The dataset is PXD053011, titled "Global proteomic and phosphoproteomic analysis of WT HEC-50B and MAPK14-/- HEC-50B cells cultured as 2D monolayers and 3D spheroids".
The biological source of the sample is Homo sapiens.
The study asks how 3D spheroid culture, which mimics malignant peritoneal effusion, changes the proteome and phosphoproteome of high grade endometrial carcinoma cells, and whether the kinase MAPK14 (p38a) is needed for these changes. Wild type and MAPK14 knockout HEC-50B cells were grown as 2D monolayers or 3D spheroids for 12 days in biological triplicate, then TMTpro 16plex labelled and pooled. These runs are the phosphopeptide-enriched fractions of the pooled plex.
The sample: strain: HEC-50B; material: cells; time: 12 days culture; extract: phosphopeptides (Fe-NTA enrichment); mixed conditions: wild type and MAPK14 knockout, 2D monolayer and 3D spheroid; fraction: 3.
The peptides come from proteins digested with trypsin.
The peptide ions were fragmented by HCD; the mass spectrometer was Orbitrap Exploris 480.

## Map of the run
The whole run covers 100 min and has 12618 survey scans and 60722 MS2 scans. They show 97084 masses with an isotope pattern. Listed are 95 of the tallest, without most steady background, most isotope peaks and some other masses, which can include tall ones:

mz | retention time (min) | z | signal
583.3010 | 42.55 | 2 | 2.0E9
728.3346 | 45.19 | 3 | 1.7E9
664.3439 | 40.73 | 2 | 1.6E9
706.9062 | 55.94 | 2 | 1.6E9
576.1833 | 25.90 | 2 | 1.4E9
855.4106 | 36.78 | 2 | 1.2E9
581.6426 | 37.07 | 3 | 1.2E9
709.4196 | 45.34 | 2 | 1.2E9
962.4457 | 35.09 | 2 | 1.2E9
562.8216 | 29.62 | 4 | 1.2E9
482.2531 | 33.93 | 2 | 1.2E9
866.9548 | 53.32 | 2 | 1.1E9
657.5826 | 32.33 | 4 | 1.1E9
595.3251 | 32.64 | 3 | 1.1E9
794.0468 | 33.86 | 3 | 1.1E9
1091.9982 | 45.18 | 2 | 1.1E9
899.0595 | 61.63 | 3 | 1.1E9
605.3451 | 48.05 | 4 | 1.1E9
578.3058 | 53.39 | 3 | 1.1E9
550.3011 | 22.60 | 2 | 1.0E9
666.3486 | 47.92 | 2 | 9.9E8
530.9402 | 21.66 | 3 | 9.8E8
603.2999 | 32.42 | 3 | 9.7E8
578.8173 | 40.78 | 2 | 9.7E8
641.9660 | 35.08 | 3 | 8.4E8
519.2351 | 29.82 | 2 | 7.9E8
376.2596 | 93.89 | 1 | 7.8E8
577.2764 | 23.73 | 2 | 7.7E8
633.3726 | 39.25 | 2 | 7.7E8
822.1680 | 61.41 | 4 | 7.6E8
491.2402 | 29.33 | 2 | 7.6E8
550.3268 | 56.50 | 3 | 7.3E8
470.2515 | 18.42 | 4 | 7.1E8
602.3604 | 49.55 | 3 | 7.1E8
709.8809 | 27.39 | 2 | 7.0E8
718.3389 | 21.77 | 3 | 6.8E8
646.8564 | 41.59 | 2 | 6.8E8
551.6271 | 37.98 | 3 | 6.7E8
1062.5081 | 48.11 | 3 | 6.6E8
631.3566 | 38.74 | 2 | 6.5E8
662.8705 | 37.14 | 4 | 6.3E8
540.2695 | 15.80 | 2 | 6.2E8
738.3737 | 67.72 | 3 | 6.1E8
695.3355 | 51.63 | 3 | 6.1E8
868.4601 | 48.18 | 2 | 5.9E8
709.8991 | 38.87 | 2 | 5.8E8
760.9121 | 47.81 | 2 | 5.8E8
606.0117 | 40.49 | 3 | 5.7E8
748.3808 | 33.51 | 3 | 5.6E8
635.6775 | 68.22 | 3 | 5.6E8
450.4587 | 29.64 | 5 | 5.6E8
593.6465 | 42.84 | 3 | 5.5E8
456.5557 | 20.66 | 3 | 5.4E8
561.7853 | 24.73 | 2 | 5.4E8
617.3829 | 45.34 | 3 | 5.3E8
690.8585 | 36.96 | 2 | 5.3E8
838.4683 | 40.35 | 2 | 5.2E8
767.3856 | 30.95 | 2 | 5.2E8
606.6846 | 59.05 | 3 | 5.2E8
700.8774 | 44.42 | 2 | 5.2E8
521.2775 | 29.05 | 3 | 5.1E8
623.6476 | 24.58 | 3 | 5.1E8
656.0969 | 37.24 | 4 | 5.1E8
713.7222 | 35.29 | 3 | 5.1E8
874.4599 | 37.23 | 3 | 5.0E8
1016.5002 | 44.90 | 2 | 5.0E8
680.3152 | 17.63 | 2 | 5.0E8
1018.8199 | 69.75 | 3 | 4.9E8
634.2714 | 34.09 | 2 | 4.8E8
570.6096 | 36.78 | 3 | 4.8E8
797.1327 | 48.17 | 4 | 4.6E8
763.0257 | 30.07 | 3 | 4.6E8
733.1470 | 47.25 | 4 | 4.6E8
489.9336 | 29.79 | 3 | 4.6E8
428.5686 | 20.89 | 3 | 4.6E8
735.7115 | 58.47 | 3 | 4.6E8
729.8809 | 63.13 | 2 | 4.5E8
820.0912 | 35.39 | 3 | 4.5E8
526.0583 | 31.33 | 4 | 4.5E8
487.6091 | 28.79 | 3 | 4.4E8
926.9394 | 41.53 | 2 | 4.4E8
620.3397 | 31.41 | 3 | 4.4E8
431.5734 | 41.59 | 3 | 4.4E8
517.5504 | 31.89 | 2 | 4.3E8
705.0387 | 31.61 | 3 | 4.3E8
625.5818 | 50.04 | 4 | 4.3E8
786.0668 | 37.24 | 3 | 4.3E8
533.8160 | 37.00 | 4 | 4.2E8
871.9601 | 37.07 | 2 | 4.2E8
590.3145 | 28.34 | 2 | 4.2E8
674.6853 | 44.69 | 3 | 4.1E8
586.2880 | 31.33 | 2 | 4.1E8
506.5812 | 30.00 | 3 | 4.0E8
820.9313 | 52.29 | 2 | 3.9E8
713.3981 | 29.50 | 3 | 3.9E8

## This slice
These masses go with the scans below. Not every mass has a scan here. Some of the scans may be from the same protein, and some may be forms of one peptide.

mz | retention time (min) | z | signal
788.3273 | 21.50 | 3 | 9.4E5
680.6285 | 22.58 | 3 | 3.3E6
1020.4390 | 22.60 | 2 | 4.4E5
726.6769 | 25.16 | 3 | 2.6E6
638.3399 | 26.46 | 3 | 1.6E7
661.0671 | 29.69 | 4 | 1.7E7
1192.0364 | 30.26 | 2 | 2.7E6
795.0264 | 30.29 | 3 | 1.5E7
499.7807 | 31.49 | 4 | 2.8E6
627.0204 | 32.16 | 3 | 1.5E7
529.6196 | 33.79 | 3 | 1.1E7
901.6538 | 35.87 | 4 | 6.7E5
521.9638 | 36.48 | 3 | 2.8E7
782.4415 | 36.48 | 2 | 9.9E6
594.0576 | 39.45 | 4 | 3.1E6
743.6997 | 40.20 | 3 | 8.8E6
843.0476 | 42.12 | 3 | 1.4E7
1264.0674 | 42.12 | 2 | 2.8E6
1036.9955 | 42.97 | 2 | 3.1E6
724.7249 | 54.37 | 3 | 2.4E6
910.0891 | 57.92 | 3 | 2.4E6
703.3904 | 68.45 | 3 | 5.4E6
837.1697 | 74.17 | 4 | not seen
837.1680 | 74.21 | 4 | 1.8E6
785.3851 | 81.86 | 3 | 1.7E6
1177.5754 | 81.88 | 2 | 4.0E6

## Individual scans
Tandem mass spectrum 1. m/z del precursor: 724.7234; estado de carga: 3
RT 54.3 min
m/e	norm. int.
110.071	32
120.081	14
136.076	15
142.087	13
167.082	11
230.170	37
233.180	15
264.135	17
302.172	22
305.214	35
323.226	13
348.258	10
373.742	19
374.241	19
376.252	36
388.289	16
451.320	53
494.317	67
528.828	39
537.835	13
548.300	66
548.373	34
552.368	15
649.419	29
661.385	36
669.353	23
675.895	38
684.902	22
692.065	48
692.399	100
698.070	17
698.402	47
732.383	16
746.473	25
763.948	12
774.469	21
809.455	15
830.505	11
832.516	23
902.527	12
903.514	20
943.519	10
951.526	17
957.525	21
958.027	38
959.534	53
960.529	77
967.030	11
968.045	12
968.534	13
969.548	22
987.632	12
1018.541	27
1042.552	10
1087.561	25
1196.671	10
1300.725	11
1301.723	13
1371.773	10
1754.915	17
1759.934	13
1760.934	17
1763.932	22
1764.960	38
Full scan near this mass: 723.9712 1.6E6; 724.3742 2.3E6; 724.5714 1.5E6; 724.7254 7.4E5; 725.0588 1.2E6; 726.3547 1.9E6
Fragment annotation: no assignments
Sequence: no reliable match

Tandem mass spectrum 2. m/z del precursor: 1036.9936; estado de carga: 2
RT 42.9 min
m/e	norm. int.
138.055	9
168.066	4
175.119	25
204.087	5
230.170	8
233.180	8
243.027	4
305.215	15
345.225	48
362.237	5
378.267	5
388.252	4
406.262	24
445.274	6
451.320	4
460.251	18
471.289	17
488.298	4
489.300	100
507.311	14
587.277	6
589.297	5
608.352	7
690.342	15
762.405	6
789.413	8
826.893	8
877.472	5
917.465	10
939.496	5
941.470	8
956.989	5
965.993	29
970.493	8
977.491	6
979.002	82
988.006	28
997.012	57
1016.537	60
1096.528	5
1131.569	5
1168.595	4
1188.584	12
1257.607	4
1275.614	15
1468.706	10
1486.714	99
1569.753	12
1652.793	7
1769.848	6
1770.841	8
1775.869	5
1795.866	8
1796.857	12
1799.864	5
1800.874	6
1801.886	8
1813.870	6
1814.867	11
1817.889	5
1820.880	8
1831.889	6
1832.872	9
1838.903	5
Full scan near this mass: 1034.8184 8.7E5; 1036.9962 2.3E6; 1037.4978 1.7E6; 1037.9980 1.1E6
Fragment annotation:
ion	m/z
y1	175.119
y3	345.225
y4	460.251
y5	589.297
y6	690.342
y7	789.413
y8	917.465
y9	1016.537
y10	1131.569
y11	1188.584
y12	1275.614
y14	1486.714
b1	406.262
b2	587.277
y12-H2O	1257.607
y14-H2O	1468.706
y15-H3PO4	1569.753
b2-H3PO4	489.300
a1	378.267
p-H3PO4^2	988.006
cleaved tag	305.215
Sequence: (+304.21)-TT(+79.97)PNSGDVQVTEDAVR - 0.95

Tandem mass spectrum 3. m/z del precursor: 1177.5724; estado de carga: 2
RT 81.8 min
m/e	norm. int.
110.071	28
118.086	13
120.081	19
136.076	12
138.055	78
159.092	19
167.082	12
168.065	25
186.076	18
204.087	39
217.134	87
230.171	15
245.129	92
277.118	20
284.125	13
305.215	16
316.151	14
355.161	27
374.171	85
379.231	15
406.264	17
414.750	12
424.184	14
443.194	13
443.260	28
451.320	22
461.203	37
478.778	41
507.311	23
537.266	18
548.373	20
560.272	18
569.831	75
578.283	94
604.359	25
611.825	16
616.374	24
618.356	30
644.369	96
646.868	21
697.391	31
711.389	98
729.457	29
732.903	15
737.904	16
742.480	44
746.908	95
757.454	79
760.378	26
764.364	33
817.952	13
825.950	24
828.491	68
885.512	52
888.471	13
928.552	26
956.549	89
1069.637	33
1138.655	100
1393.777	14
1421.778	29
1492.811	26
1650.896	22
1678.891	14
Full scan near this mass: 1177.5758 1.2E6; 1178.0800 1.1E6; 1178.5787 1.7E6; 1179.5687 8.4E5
Fragment annotation:
ion	m/z
y1	118.086
y5	578.283
y6	764.364
b1	406.264
b2	507.311
b3	644.369
b4	757.454
b5	828.491
b6	885.512
b7	956.549
b8	1069.637
b12^2	760.378
y3-H2O	316.151
y5-H2O	560.272
b9-H3PO4	1138.655
b9-H3PO4^2	569.831
b10-H3PO4^2	618.356
b11-H3PO4^2	646.868
b12-H3PO4	1421.778
b12-H3PO4^2	711.389
b13-H3PO4	1492.811
b13-H3PO4^2	746.908
b14-H3PO4	1678.891
b15-H3PO4^2	888.471
a3	616.374
a4	729.457
a7	928.552
PF-CO internal	217.134
PF internal	245.129
FE internal	277.118
PGE internal	284.125
PGEA internal	355.161
PFE internal	374.171
PFES internal	461.203
Imm-H	110.071
Imm-F	120.081
Imm-W	159.092
cleaved tag	305.215
Sequence: (+304.21)-TTHLAGALS(+79.97)PGEAWPFESV - 0.99

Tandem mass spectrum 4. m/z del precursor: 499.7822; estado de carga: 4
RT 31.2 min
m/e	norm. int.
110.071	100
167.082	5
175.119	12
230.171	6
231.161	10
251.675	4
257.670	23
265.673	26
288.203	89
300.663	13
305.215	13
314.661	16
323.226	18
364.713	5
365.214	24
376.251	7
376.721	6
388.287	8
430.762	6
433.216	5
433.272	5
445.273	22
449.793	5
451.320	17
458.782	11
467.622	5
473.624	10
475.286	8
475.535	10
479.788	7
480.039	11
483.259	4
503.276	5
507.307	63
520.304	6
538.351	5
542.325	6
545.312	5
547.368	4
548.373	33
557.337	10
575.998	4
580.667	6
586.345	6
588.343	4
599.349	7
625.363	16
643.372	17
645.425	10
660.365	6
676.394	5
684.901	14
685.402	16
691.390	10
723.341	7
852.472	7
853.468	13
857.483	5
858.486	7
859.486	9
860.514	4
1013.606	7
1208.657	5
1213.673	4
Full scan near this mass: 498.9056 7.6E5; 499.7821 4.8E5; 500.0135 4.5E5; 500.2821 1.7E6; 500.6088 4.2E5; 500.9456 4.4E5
Fragment annotation:
ion	m/z
y1	451.320
y2	538.351
y6	860.514
y6^2	430.762
y8^2	557.337
y11^2	684.901
b1^2	231.161
b2^2	314.661
y9-NH3^2	599.349
b2-H3PO4^2	265.673
b5-H2O^2	433.216
p-H3PO4^4	475.286
cleaved tag	305.215
p-H3PO4^4 iso1	475.535
y11^2 iso1	685.402
Sequence: (+304.21)-RS(+79.97)PGTPRPPGASK(+304.21) - 0.99

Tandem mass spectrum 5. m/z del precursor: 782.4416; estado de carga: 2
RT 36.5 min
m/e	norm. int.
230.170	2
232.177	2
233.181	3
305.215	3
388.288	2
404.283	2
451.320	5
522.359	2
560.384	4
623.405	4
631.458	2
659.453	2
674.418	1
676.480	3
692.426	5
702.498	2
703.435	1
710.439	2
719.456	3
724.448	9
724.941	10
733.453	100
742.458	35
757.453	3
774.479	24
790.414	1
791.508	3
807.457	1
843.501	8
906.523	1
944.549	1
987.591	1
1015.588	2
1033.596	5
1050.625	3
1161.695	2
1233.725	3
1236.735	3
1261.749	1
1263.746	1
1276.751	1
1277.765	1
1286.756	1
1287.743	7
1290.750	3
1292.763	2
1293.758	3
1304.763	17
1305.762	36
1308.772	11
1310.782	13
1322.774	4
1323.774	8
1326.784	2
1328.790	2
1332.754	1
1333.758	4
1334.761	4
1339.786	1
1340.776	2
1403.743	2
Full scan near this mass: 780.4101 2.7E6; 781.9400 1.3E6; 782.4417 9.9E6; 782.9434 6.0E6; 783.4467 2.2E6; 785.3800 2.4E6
Fragment annotation:
ion	m/z
y1	451.320
y2	522.359
y3	623.405
b1	404.283
b2	560.384
b3	659.453
b4	774.479
y4-H3PO4	692.426
y5-H3PO4	807.457
y6-H3PO4	906.523
b4-NH3	757.453
b5-H3PO4	843.501
b6-H3PO4	944.549
b7-H3PO4	1015.588
a3	631.458
p-H3PO4^2	733.453
cleaved tag	305.215
Sequence: (+304.21)-VRVDS(+79.97)TAK(+304.21) - 0.99

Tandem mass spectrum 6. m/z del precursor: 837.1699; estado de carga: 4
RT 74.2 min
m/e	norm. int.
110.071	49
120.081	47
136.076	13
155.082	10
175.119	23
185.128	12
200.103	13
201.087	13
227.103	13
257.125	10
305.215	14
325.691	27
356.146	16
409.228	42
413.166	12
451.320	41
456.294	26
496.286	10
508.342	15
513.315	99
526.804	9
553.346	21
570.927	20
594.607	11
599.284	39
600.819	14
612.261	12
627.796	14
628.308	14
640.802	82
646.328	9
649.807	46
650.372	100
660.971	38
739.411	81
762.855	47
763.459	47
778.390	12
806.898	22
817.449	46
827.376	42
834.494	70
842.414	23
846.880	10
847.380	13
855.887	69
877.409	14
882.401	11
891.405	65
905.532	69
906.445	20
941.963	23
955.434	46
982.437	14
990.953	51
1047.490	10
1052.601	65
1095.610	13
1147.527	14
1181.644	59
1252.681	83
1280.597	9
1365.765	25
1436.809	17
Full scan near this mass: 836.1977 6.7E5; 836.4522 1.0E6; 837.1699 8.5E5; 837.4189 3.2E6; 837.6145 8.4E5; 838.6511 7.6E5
Fragment annotation:
ion	m/z
y1	175.119
y4	456.294
y5	513.315
y6	650.372
y6^2	325.691
y7	763.459
y8	834.494
y9	905.532
y10	1052.601
y10^2	526.804
y11	1181.644
y12	1252.681
y13	1365.765
y14	1436.809
b8^2	599.284
b9^2	649.807
b11^2	762.855
b12^2	827.376
b13^2	855.887
b14^2	891.405
b15^2	955.434
b16^2	990.953
b17^2	1047.490
b19^2	1147.527
y5-NH3	496.286
b5-H3PO4	817.449
b5-H3PO4^2	409.228
b9-H2O	1280.597
b9-H3PO4^2	600.819
b9-H2O^2	640.802
b12-H3PO4^2	778.390
b13-H3PO4^2	806.898
b13-H2O^2	846.880
b13-NH3^2	847.380
b14-H3PO4^2	842.414
b14-H2O^2	882.401
b15-H3PO4^2	906.445
b16-H3PO4^2	941.963
b16-NH3^2	982.437
PG internal	155.082
AL internal	185.128
AQ internal	200.103
AE internal	201.087
PE internal	227.103
GAQ internal	257.125
PEE internal	356.146
PEEG internal	413.166
PEEGAQ internal	612.261
Imm-H	110.071
Imm-F	120.081
cleaved tag	305.215
Sequence: (+304.21)-AERSS(+79.97)PGQTPEEGAQALAEFAALHGPALR - 0.85; alternatively (+304.21)-AERS(+79.97)SPGQTPEEGAQALAEFAALHGPALR - 0.15
The site of the modification is ambiguous.

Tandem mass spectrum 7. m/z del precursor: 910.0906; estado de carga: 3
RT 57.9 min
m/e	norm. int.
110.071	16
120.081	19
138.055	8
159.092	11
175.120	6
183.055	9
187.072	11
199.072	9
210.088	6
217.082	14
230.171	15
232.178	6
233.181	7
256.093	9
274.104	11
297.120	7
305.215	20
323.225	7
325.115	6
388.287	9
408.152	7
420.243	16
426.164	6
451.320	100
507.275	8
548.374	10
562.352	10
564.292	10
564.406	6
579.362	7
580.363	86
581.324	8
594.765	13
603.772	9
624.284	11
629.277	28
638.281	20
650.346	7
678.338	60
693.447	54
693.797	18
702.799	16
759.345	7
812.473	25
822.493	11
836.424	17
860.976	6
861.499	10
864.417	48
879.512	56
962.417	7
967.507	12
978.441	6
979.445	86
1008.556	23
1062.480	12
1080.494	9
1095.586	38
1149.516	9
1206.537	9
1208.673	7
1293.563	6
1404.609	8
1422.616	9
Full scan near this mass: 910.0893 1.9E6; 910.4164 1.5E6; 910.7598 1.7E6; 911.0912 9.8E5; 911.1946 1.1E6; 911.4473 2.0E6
Fragment annotation:
ion	m/z
y1	451.320
y2	580.363
y3	693.447
y4	822.493
y5	879.512
y6	1008.556
y7	1095.586
y8	1208.673
b1	420.243
b2	507.275
b3	564.292
b4	678.338
b5	864.417
b6	979.445
b7	1080.494
y2-H2O	562.352
y5-H2O	861.499
b6-NH3	962.417
b7-H2O	1062.480
b8-H3PO4	1149.516
b9-H3PO4	1206.537
b10-H3PO4	1293.563
b11-H3PO4	1422.616
a4	650.346
a5	836.424
EG internal	187.072
DT-H2O internal	199.072
DT internal	217.082
GSE-H2O internal	256.093
GSE internal	274.104
Imm-W	159.092
cleaved tag	305.215
Sequence: (+304.21)-DSGNWDTS(+79.97)GSELSEGELEK(+304.21) - 0.90; alternatively (+304.21)-DSGNWDTSGS(+79.97)ELSEGELEK(+304.21) - 0.05
The site of the modification is ambiguous.

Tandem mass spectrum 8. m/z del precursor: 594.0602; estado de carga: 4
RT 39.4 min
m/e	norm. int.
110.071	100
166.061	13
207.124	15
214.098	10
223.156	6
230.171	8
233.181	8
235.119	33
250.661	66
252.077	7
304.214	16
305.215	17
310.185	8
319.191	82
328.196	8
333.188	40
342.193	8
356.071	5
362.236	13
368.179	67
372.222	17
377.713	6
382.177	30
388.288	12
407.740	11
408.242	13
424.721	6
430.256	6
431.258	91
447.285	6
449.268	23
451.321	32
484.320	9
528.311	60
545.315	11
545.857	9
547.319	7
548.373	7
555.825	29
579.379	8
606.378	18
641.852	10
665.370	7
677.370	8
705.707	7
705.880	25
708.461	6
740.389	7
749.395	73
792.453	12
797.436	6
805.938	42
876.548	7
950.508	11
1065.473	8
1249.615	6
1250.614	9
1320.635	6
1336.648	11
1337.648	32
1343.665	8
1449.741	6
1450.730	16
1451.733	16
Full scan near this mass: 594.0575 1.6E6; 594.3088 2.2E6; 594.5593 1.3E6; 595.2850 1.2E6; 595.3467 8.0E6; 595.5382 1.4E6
Fragment annotation:
ion	m/z
y1	451.321
y2^2	304.214
y7^2	555.825
y9^2	641.852
y10^2	677.370
y11^2	705.880
y12^2	749.395
y13^2	805.938
b1	362.236
b4^2	382.177
y4-NH3	792.453
y12-H2O^2	740.389
b2-H3PO4	431.258
b3-H3PO4	528.311
b4-H3PO4	665.370
b4-H3PO4^2	333.188
PH-CO internal	207.124
PH internal	235.119
Imm-H	110.071
cleaved tag	305.215
Sequence: (+304.21)-GS(+79.97)PHLSGAGDTSISDRK(+304.21) - 0.99

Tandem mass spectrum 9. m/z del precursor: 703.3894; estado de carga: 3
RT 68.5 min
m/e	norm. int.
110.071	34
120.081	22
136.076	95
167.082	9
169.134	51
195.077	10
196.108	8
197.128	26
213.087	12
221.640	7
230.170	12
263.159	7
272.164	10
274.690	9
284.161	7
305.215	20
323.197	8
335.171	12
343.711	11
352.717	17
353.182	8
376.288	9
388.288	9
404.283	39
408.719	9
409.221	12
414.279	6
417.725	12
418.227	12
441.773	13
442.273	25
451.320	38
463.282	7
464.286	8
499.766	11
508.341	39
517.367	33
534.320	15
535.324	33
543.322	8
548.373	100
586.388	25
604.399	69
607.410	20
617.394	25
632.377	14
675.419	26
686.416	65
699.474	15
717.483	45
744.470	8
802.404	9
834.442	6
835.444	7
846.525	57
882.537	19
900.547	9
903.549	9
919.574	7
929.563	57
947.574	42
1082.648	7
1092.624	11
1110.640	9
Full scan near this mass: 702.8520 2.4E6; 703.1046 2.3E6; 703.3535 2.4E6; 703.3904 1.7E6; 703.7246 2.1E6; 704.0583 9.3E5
Fragment annotation:
ion	m/z
y1	451.320
y2	548.373
y2^2	274.690
y4	802.404
y6^2	499.766
b1	404.283
b2	517.367
b3	604.399
b4	717.483
b5	846.525
b6	947.574
b7	1110.640
y3-H3PO4	617.394
y4-H3PO4^2	352.717
y6-H3PO4	900.547
b3-H2O	586.388
b4-H2O	699.474
b6-H2O	929.563
b7-H2O	1092.624
a1	376.288
a6	919.574
a7	1082.648
PV-CO internal	169.134
PV internal	197.128
PVS internal	284.161
Imm-Y	136.076
cleaved tag	305.215
Sequence: (+304.21)-VLSLETYPVSS(+79.97)PK(+304.21) - 0.95

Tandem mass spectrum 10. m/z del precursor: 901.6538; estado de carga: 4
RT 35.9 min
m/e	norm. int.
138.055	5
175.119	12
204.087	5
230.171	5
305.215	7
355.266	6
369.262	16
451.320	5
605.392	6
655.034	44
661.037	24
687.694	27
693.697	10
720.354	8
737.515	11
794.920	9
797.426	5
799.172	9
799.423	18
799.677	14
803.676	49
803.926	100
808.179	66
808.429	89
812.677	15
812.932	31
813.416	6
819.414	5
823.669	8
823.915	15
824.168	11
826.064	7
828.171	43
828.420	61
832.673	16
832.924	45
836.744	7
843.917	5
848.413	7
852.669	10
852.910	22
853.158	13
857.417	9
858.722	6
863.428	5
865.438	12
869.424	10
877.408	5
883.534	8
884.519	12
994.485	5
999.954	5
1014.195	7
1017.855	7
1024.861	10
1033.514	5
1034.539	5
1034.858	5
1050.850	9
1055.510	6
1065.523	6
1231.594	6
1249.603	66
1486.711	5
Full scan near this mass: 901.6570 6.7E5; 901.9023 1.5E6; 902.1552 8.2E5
Fragment annotation:
ion	m/z
y1	175.119
y8	808.429
y9	865.438
y10	994.485
y11	1065.523
y13	1249.603
y20^2	999.954
b1	737.515
b1^2	369.262
y9-NH3	848.413
y13-H2O	1231.594
y16-H3PO4	1486.711
cleaved tag	305.215
Sequence: (+304.21)-K(+304.21)PS(+79.97)GGS(+79.97)S(+79.97)RGNSRPGT(+79.97)PSAEGGSTSSTLR - 0.30; alternatively (+304.21)-K(+304.21)PS(+79.97)GGSS(+79.97)RGNS(+79.97)RPGT(+79.97)PSAEGGSTSSTLR - 0.20; alternatively (+304.21)-K(+304.21)PS(+79.97)GGS(+79.97)SRGNS(+79.97)RPGT(+79.97)PSAEGGSTSSTLR - 0.15; alternatively (+304.21)-K(+304.21)PSGGS(+79.97)S(+79.97)RGNS(+79.97)RPGT(+79.97)PSAEGGSTSSTLR - 0.10
The site of the modification is ambiguous.

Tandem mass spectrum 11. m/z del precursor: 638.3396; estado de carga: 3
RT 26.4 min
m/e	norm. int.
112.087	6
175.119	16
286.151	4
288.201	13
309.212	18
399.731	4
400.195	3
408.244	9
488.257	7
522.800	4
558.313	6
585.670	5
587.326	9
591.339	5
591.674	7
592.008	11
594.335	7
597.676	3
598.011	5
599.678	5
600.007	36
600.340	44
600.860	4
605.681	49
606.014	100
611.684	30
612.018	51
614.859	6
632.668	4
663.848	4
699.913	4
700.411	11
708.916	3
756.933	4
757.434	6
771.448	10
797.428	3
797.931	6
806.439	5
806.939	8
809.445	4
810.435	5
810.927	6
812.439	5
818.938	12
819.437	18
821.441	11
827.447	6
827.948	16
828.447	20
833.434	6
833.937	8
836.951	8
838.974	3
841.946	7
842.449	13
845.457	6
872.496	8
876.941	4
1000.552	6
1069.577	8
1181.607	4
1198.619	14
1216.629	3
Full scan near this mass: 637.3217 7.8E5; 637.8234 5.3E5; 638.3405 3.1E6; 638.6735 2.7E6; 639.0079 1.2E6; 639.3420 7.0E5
Fragment annotation:
ion	m/z
y1	175.119
y4	488.257
y5	587.326
y6	700.411
y7	771.448
y8	872.496
y9	1000.552
b2^2	309.212
b8^2	663.848
y2-NH3	286.151
y3-NH3	400.195
y10-H3PO4	1069.577
y11-H3PO4	1198.619
b4-H3PO4^2	408.244
b6-H3PO4^2	522.800
b7-H3PO4^2	558.313
b8-H3PO4^2	614.859
b10-H3PO4^2	699.913
b11-H3PO4^2	756.933
p-H3PO4^3	605.681
p-NH3^3	632.668
Imm-R-NH3	112.087
p-H3PO4^3 iso1	606.014
b11-H3PO4^2 iso1	757.434
Sequence: (+304.21)-RRES(+79.97)QTALVANQR - 0.99

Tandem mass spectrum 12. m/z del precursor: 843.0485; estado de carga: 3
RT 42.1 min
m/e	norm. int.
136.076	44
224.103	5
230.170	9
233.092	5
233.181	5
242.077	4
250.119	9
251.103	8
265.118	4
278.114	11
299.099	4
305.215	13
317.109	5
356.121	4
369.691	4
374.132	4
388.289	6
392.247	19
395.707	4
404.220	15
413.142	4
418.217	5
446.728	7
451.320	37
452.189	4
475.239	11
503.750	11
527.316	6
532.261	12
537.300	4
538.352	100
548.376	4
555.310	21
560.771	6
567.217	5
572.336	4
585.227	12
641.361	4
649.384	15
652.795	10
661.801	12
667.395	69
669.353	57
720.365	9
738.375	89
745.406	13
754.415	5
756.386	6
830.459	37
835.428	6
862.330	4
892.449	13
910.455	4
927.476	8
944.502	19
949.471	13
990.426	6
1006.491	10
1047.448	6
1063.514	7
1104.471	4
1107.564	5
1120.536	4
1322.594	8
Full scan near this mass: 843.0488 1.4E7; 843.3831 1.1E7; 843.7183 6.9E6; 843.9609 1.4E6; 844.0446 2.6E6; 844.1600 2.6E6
Fragment annotation:
ion	m/z
y7	910.455
b2	537.300
b7	949.471
b8	1006.491
b9	1063.514
cleaved tag	305.215
Sequence: (+304.21)-TMNPGGSGGARC(+57.02)S(+79.97)LS(+79.97)AEVRR - 0.85

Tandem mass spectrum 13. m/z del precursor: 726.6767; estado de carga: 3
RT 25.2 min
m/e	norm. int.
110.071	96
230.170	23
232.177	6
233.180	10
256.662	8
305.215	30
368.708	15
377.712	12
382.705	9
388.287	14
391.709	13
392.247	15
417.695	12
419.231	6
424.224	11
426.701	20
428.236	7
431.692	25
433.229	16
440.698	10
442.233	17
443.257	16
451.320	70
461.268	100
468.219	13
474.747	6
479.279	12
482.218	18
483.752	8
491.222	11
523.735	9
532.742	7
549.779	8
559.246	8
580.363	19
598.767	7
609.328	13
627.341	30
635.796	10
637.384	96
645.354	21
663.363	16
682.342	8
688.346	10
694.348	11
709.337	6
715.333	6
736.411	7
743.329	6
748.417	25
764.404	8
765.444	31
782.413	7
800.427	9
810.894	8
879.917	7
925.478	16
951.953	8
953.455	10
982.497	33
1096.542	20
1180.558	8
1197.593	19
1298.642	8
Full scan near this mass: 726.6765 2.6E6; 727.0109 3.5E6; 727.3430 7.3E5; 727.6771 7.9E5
Fragment annotation:
ion	m/z
y1	451.320
y2	580.363
y3	637.384
y4	765.444
y5	925.478
y6	982.497
y7	1096.542
y8	1197.593
y9	1298.642
b1	392.247
b2	559.246
b4	743.329
b5^2	440.698
b6^2	491.222
b8^2	598.767
y4-NH3	748.417
y8-NH3	1180.558
b2-H3PO4	461.268
b4-H3PO4	645.354
b5-H3PO4	782.413
b5-H3PO4^2	391.709
b5-H2O^2	431.692
b6-H3PO4^2	442.233
b6-H2O^2	482.218
b7-H2O^2	532.742
b8-H3PO4^2	549.779
a4	715.333
Imm-H	110.071
cleaved tag	305.215
Sequence: (+304.21)-SS(+79.97)PSHTTNGC(+57.02)QGEK(+304.21) - 0.65; alternatively (+304.21)-SSPS(+79.97)HTTNGC(+57.02)QGEK(+304.21) - 0.30
The site of the modification is ambiguous.

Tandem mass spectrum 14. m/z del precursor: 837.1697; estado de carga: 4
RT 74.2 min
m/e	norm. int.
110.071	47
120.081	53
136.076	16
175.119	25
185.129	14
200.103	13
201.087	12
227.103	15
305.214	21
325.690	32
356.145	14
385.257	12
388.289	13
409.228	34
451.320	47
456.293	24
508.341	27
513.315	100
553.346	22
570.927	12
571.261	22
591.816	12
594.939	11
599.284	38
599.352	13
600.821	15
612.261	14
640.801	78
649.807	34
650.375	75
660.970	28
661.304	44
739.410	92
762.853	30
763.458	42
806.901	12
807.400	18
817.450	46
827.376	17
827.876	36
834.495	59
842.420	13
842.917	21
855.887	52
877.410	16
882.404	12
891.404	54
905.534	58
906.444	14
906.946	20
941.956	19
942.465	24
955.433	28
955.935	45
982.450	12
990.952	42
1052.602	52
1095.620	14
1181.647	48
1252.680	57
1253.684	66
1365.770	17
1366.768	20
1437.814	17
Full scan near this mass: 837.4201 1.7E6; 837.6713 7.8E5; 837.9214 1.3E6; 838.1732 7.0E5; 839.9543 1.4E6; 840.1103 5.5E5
Same precursor as scan 6 and at about the same time. The peaks in common include that scan's y6^2, y7, y8, y9, y10, y11, y12 and y13.
Fragment annotation:
ion	m/z
y1	175.119
y4	456.293
y5	513.315
y6	650.375
y6^2	325.690
y7	763.458
y8	834.495
y9	905.534
y10	1052.602
y11	1181.647
y12	1252.680
y13	1365.770
b8^2	599.284
b9^2	649.807
b11^2	762.853
b12^2	827.376
b13^2	855.887
b14^2	891.404
b15^2	955.433
b16^2	990.952
b5-H3PO4	817.450
b5-H3PO4^2	409.228
b9-H3PO4^2	600.821
b9-H2O^2	640.801
b13-H3PO4^2	806.901
b14-H3PO4^2	842.420
b14-H2O^2	882.404
b15-H3PO4^2	906.444
AL internal	185.129
AQ internal	200.103
AE internal	201.087
PE internal	227.103
PEE internal	356.145
PEEGAQ internal	612.261
Imm-H	110.071
Imm-F	120.081
cleaved tag	305.214
b13-H3PO4^2 iso1	807.400
b14-H3PO4^2 iso1	842.917
b15-H3PO4^2 iso1	906.946
b15^2 iso1	955.935
y12 iso1	1253.684
y13 iso1	1366.768
Sequence: (+304.21)-AERSS(+79.97)PGQTPEEGAQALAEFAALHGPALR - 0.85; alternatively (+304.21)-AERS(+79.97)SPGQTPEEGAQALAEFAALHGPALR - 0.15
The site of the modification is ambiguous.

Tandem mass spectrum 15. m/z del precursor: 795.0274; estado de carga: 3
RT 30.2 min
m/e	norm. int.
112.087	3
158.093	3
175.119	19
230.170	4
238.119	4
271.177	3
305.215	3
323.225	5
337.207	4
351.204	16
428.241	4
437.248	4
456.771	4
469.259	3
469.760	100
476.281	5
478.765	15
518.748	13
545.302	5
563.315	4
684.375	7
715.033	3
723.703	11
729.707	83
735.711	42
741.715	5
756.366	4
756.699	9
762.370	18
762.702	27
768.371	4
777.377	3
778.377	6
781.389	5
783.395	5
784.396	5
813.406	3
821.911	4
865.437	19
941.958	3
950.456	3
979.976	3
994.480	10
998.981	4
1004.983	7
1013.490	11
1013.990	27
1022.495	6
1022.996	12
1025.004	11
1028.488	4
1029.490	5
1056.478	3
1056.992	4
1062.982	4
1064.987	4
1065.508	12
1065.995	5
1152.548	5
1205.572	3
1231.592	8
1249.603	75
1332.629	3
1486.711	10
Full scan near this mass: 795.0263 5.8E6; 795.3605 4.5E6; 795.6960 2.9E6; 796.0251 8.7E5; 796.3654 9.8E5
Fragment annotation:
ion	m/z
y1	175.119
y5	563.315
y9	865.437
y10	994.480
y12	1152.548
y13	1249.603
b2	476.281
y1-NH3	158.093
y2-NH3	271.177
y13-H2O	1231.592
y14-H3PO4	1332.629
y16-H3PO4	1486.711
y17-H3PO4^2	821.911
b3-H3PO4	545.302
b4-H3PO4^2	351.204
b6-H3PO4^2	428.241
b7-H3PO4^2	518.748
p-H3PO4^3	762.370
Imm-R-NH3	112.087
cleaved tag	305.215
p-H3PO4^3 iso1	762.702
Sequence: (+304.21)-GNS(+79.97)RPGT(+79.97)PSAEGGSTSSTLR - 0.99

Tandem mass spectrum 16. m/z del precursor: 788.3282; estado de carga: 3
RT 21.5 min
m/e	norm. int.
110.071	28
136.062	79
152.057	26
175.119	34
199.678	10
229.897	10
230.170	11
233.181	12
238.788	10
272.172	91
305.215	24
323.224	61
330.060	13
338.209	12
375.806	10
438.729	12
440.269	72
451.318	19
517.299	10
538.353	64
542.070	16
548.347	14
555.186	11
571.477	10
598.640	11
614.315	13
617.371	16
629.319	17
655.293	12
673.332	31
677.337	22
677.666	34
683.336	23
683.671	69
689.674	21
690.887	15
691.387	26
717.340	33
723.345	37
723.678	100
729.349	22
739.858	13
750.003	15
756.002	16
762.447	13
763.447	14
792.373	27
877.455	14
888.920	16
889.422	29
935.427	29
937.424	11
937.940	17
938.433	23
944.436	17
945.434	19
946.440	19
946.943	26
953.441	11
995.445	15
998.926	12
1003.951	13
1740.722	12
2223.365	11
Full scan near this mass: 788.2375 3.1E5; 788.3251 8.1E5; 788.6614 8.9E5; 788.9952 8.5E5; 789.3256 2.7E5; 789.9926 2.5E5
Fragment annotation:
ion	m/z
y1	451.318
y2	538.353
y3^2	338.209
y4	762.447
y5	877.455
b2	548.347
b3-H3PO4	617.371
b6-H3PO4^2	438.729
Imm-H	110.071
cleaved tag	305.215
Sequence: (+304.21)-SRS(+79.97)GSDS(+79.97)DDDDSHSK(+304.21) - 0.35; alternatively (+304.21)-SRS(+79.97)GS(+79.97)DSDDDDSHSK(+304.21) - 0.30; alternatively (+304.21)-SRSGS(+79.97)DS(+79.97)DDDDSHSK(+304.21) - 0.20
The site of the modification is ambiguous.

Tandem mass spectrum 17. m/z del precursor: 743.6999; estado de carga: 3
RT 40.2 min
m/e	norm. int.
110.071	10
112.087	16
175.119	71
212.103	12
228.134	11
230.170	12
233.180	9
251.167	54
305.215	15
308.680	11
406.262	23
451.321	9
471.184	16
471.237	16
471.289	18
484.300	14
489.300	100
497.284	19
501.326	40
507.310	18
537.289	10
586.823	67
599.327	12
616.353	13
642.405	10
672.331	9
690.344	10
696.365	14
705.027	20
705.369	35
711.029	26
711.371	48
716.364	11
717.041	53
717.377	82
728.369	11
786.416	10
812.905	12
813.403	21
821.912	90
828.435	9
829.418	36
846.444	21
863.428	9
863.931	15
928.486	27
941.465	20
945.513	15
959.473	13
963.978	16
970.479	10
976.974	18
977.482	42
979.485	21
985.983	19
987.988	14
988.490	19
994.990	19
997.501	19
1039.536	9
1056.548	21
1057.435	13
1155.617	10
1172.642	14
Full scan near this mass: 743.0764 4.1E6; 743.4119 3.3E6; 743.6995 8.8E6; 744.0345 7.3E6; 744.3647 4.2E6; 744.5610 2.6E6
Against scan 2, the neutral mass is about 156.11 Da heavier. The peaks in common include scan 2's b1 and y1. Shifted by that mass: scan 2's y3 to 501.326 (y4 here), y4 to 616.353 (y5 here), y6 to 846.444 (y7 here), y7 to 945.513 (y8 here), y9 to 1172.642 (y10 here).
Fragment annotation:
ion	m/z
y1	175.119
y4	501.326
y4^2	251.167
y5	616.353
y5^2	308.680
y7	846.444
y8	945.513
y9^2	537.289
y10	1172.642
y10^2	586.823
y13^2	716.364
y15^2	821.912
b1	406.262
y4-NH3	484.300
y5-NH3	599.327
y6-NH3	728.369
y7-H2O	828.435
y7-NH3	829.418
y8-NH3	928.486
y9-NH3	1056.548
y10-NH3	1155.617
y15-H2O^2	812.905
y15-NH3^2	813.403
y16-H3PO4^2	863.428
b2-H3PO4	489.300
b7-H3PO4	959.473
PN internal	212.103
VQ internal	228.134
PNSGD internal	471.184
Imm-R-NH3	112.087
cleaved tag	305.215
y16-H3PO4^2 iso1	863.931
Sequence: (+304.21)-TT(+79.97)PNSGDVQVTEDAVRR - 0.85; alternatively (+304.21)-TTPNS(+79.97)GDVQVTEDAVRR - 0.10
The site of the modification is ambiguous.

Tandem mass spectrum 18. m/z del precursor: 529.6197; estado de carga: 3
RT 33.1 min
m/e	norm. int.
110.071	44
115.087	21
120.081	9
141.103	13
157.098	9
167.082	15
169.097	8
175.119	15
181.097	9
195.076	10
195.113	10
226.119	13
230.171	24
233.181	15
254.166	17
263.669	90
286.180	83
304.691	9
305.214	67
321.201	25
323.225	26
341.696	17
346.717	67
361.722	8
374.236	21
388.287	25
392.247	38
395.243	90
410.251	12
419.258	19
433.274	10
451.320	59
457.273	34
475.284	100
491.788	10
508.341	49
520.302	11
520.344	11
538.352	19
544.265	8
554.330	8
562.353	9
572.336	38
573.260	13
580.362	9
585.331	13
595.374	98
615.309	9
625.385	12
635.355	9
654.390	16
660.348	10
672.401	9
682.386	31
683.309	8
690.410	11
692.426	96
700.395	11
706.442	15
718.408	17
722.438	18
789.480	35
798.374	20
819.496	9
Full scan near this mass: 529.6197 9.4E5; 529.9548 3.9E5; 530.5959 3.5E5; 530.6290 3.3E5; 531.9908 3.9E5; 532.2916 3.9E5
Fragment annotation:
ion	m/z
y1	451.320
y2	508.341
y3	595.374
y4	692.426
y4^2	346.717
y5	789.480
y5^2	395.243
b1	392.247
b2	573.260
b4	798.374
b2-H3PO4	475.284
b3-H3PO4	572.336
b4-H3PO4	700.395
PP internal	195.113
PQ internal	226.119
cleaved tag	305.214
Sequence: (+304.21)-ST(+79.97)PQPPSGK(+304.21) - 0.95

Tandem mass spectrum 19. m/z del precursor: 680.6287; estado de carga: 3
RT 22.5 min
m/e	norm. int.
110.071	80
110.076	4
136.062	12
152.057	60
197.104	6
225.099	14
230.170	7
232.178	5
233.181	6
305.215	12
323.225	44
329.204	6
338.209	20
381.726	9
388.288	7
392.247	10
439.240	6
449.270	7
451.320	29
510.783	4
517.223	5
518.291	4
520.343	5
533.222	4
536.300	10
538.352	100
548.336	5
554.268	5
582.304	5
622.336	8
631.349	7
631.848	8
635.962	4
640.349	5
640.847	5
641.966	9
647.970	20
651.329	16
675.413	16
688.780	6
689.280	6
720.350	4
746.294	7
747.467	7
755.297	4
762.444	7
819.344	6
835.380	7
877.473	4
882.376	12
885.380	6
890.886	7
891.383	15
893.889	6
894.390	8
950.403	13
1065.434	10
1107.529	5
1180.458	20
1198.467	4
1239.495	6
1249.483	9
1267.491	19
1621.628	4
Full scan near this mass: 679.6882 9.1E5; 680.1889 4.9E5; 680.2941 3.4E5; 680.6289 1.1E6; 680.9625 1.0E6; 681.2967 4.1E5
Fragment annotation:
ion	m/z
y1	451.320
y2	538.352
y3	675.413
y3^2	338.209
y4	762.444
y4^2	381.726
y5	877.473
y5^2	439.240
y7	1107.529
y7^2	554.268
b1	392.247
b2	449.270
b3	536.300
b4	651.329
y2-H2O	520.343
y3-H2O^2	329.204
b3-H2O	518.291
b5-H3PO4	720.350
b6-H3PO4	835.380
b7-H3PO4	950.403
b8-H3PO4	1065.434
b9-H3PO4	1180.458
b10-H3PO4	1267.491
b12-H3PO4^2	746.294
p-H3PO4^3	647.970
SH-CO internal	197.104
SH internal	225.099
Imm-H	110.071
cleaved tag	305.215
Sequence: (+304.21)-SGSDS(+79.97)DDDDSHSK(+304.21) - 0.99

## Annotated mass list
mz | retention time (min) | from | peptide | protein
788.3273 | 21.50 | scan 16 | (+304.21)-SRS(+79.97)GSDS(+79.97)DDDDSHSK(+304.21) (site uncertain) | PRPF40A
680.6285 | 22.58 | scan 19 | (+304.21)-SGSDS(+79.97)DDDDSHSK(+304.21) | PRPF40A
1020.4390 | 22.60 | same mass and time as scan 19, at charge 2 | (+304.21)-SGSDS(+79.97)DDDDSHSK(+304.21) | PRPF40A
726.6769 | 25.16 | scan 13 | (+304.21)-SS(+79.97)PSHTTNGC(+57.02)QGEK(+304.21) (site uncertain) | C2orf69
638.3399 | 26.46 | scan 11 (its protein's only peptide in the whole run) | (+304.21)-RRES(+79.97)QTALVANQR | TMEM100 (rests on one peptide)
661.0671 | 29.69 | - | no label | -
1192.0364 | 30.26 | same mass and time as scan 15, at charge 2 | (+304.21)-GNS(+79.97)RPGT(+79.97)PSAEGGSTSSTLR | GTF2F1
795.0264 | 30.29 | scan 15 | (+304.21)-GNS(+79.97)RPGT(+79.97)PSAEGGSTSSTLR | GTF2F1
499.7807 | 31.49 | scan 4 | (+304.21)-RS(+79.97)PGTPRPPGASK(+304.21) | CCDC9
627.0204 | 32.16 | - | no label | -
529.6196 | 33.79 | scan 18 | (+304.21)-ST(+79.97)PQPPSGK(+304.21) | GTF2F1
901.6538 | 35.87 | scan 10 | (+304.21)-K(+304.21)PS(+79.97)GGS(+79.97)S(+79.97)RGNSRPGT(+79.97)PSAEGGSTSSTLR (only a guess) | GTF2F1, if the peptide is right
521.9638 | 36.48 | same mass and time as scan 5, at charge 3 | (+304.21)-VRVDS(+79.97)TAK(+304.21) | CCT2
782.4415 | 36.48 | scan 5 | (+304.21)-VRVDS(+79.97)TAK(+304.21) | CCT2
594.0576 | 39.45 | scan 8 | (+304.21)-GS(+79.97)PHLSGAGDTSISDRK(+304.21) | CCDC9
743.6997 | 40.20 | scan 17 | (+304.21)-TT(+79.97)PNSGDVQVTEDAVRR (site uncertain) | GTF2F1
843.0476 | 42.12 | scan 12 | (+304.21)-TMNPGGSGGARC(+57.02)S(+79.97)LS(+79.97)AEVRR | C2orf69
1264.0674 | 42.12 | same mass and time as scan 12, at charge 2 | (+304.21)-TMNPGGSGGARC(+57.02)S(+79.97)LS(+79.97)AEVRR | C2orf69
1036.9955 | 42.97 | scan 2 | (+304.21)-TT(+79.97)PNSGDVQVTEDAVR | GTF2F1
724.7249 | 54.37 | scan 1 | no label | -
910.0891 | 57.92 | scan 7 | (+304.21)-DSGNWDTS(+79.97)GSELSEGELEK(+304.21) (site uncertain) | PRPF40A
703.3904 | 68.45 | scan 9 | (+304.21)-VLSLETYPVSS(+79.97)PK(+304.21) | ATP13A3
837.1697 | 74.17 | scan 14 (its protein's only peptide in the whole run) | (+304.21)-AERSS(+79.97)PGQTPEEGAQALAEFAALHGPALR (site uncertain) | TTLL12 (rests on one peptide)
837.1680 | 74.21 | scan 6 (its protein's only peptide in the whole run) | (+304.21)-AERSS(+79.97)PGQTPEEGAQALAEFAALHGPALR (site uncertain) | TTLL12 (rests on one peptide)
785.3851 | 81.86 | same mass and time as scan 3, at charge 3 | (+304.21)-TTHLAGALS(+79.97)PGEAWPFESV | CCDC9
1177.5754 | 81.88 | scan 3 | (+304.21)-TTHLAGALS(+79.97)PGEAWPFESV | CCDC9

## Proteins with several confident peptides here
- Scans 2, 15, 17 and 18: 4 peptides of General transcription factor IIF subunit 1 (GTF2F1, P35269). These scans cover residues 383-402 and 436-461 of its 517 residues. Scan 10 may belong here too.
- Scans 3, 4 and 8: 3 peptides of Coiled-coil domain-containing protein 9 (CCDC9, Q9Y3X0). These scans cover residues 79-91, 136-152 and 513-531 of its 531 residues.
- Scans 7, 16 and 19: 3 peptides of Pre-mRNA-processing factor 40 homolog A (PRPF40A, O75400). These scans cover residues 828-842 and 926-944 of its 957 residues.
- Scans 12 and 13: 2 peptides of Mitochondrial protein C2orf69 (C2orf69, Q8N8R5). These scans cover residues 32-51 and 221-234 of its 385 residues.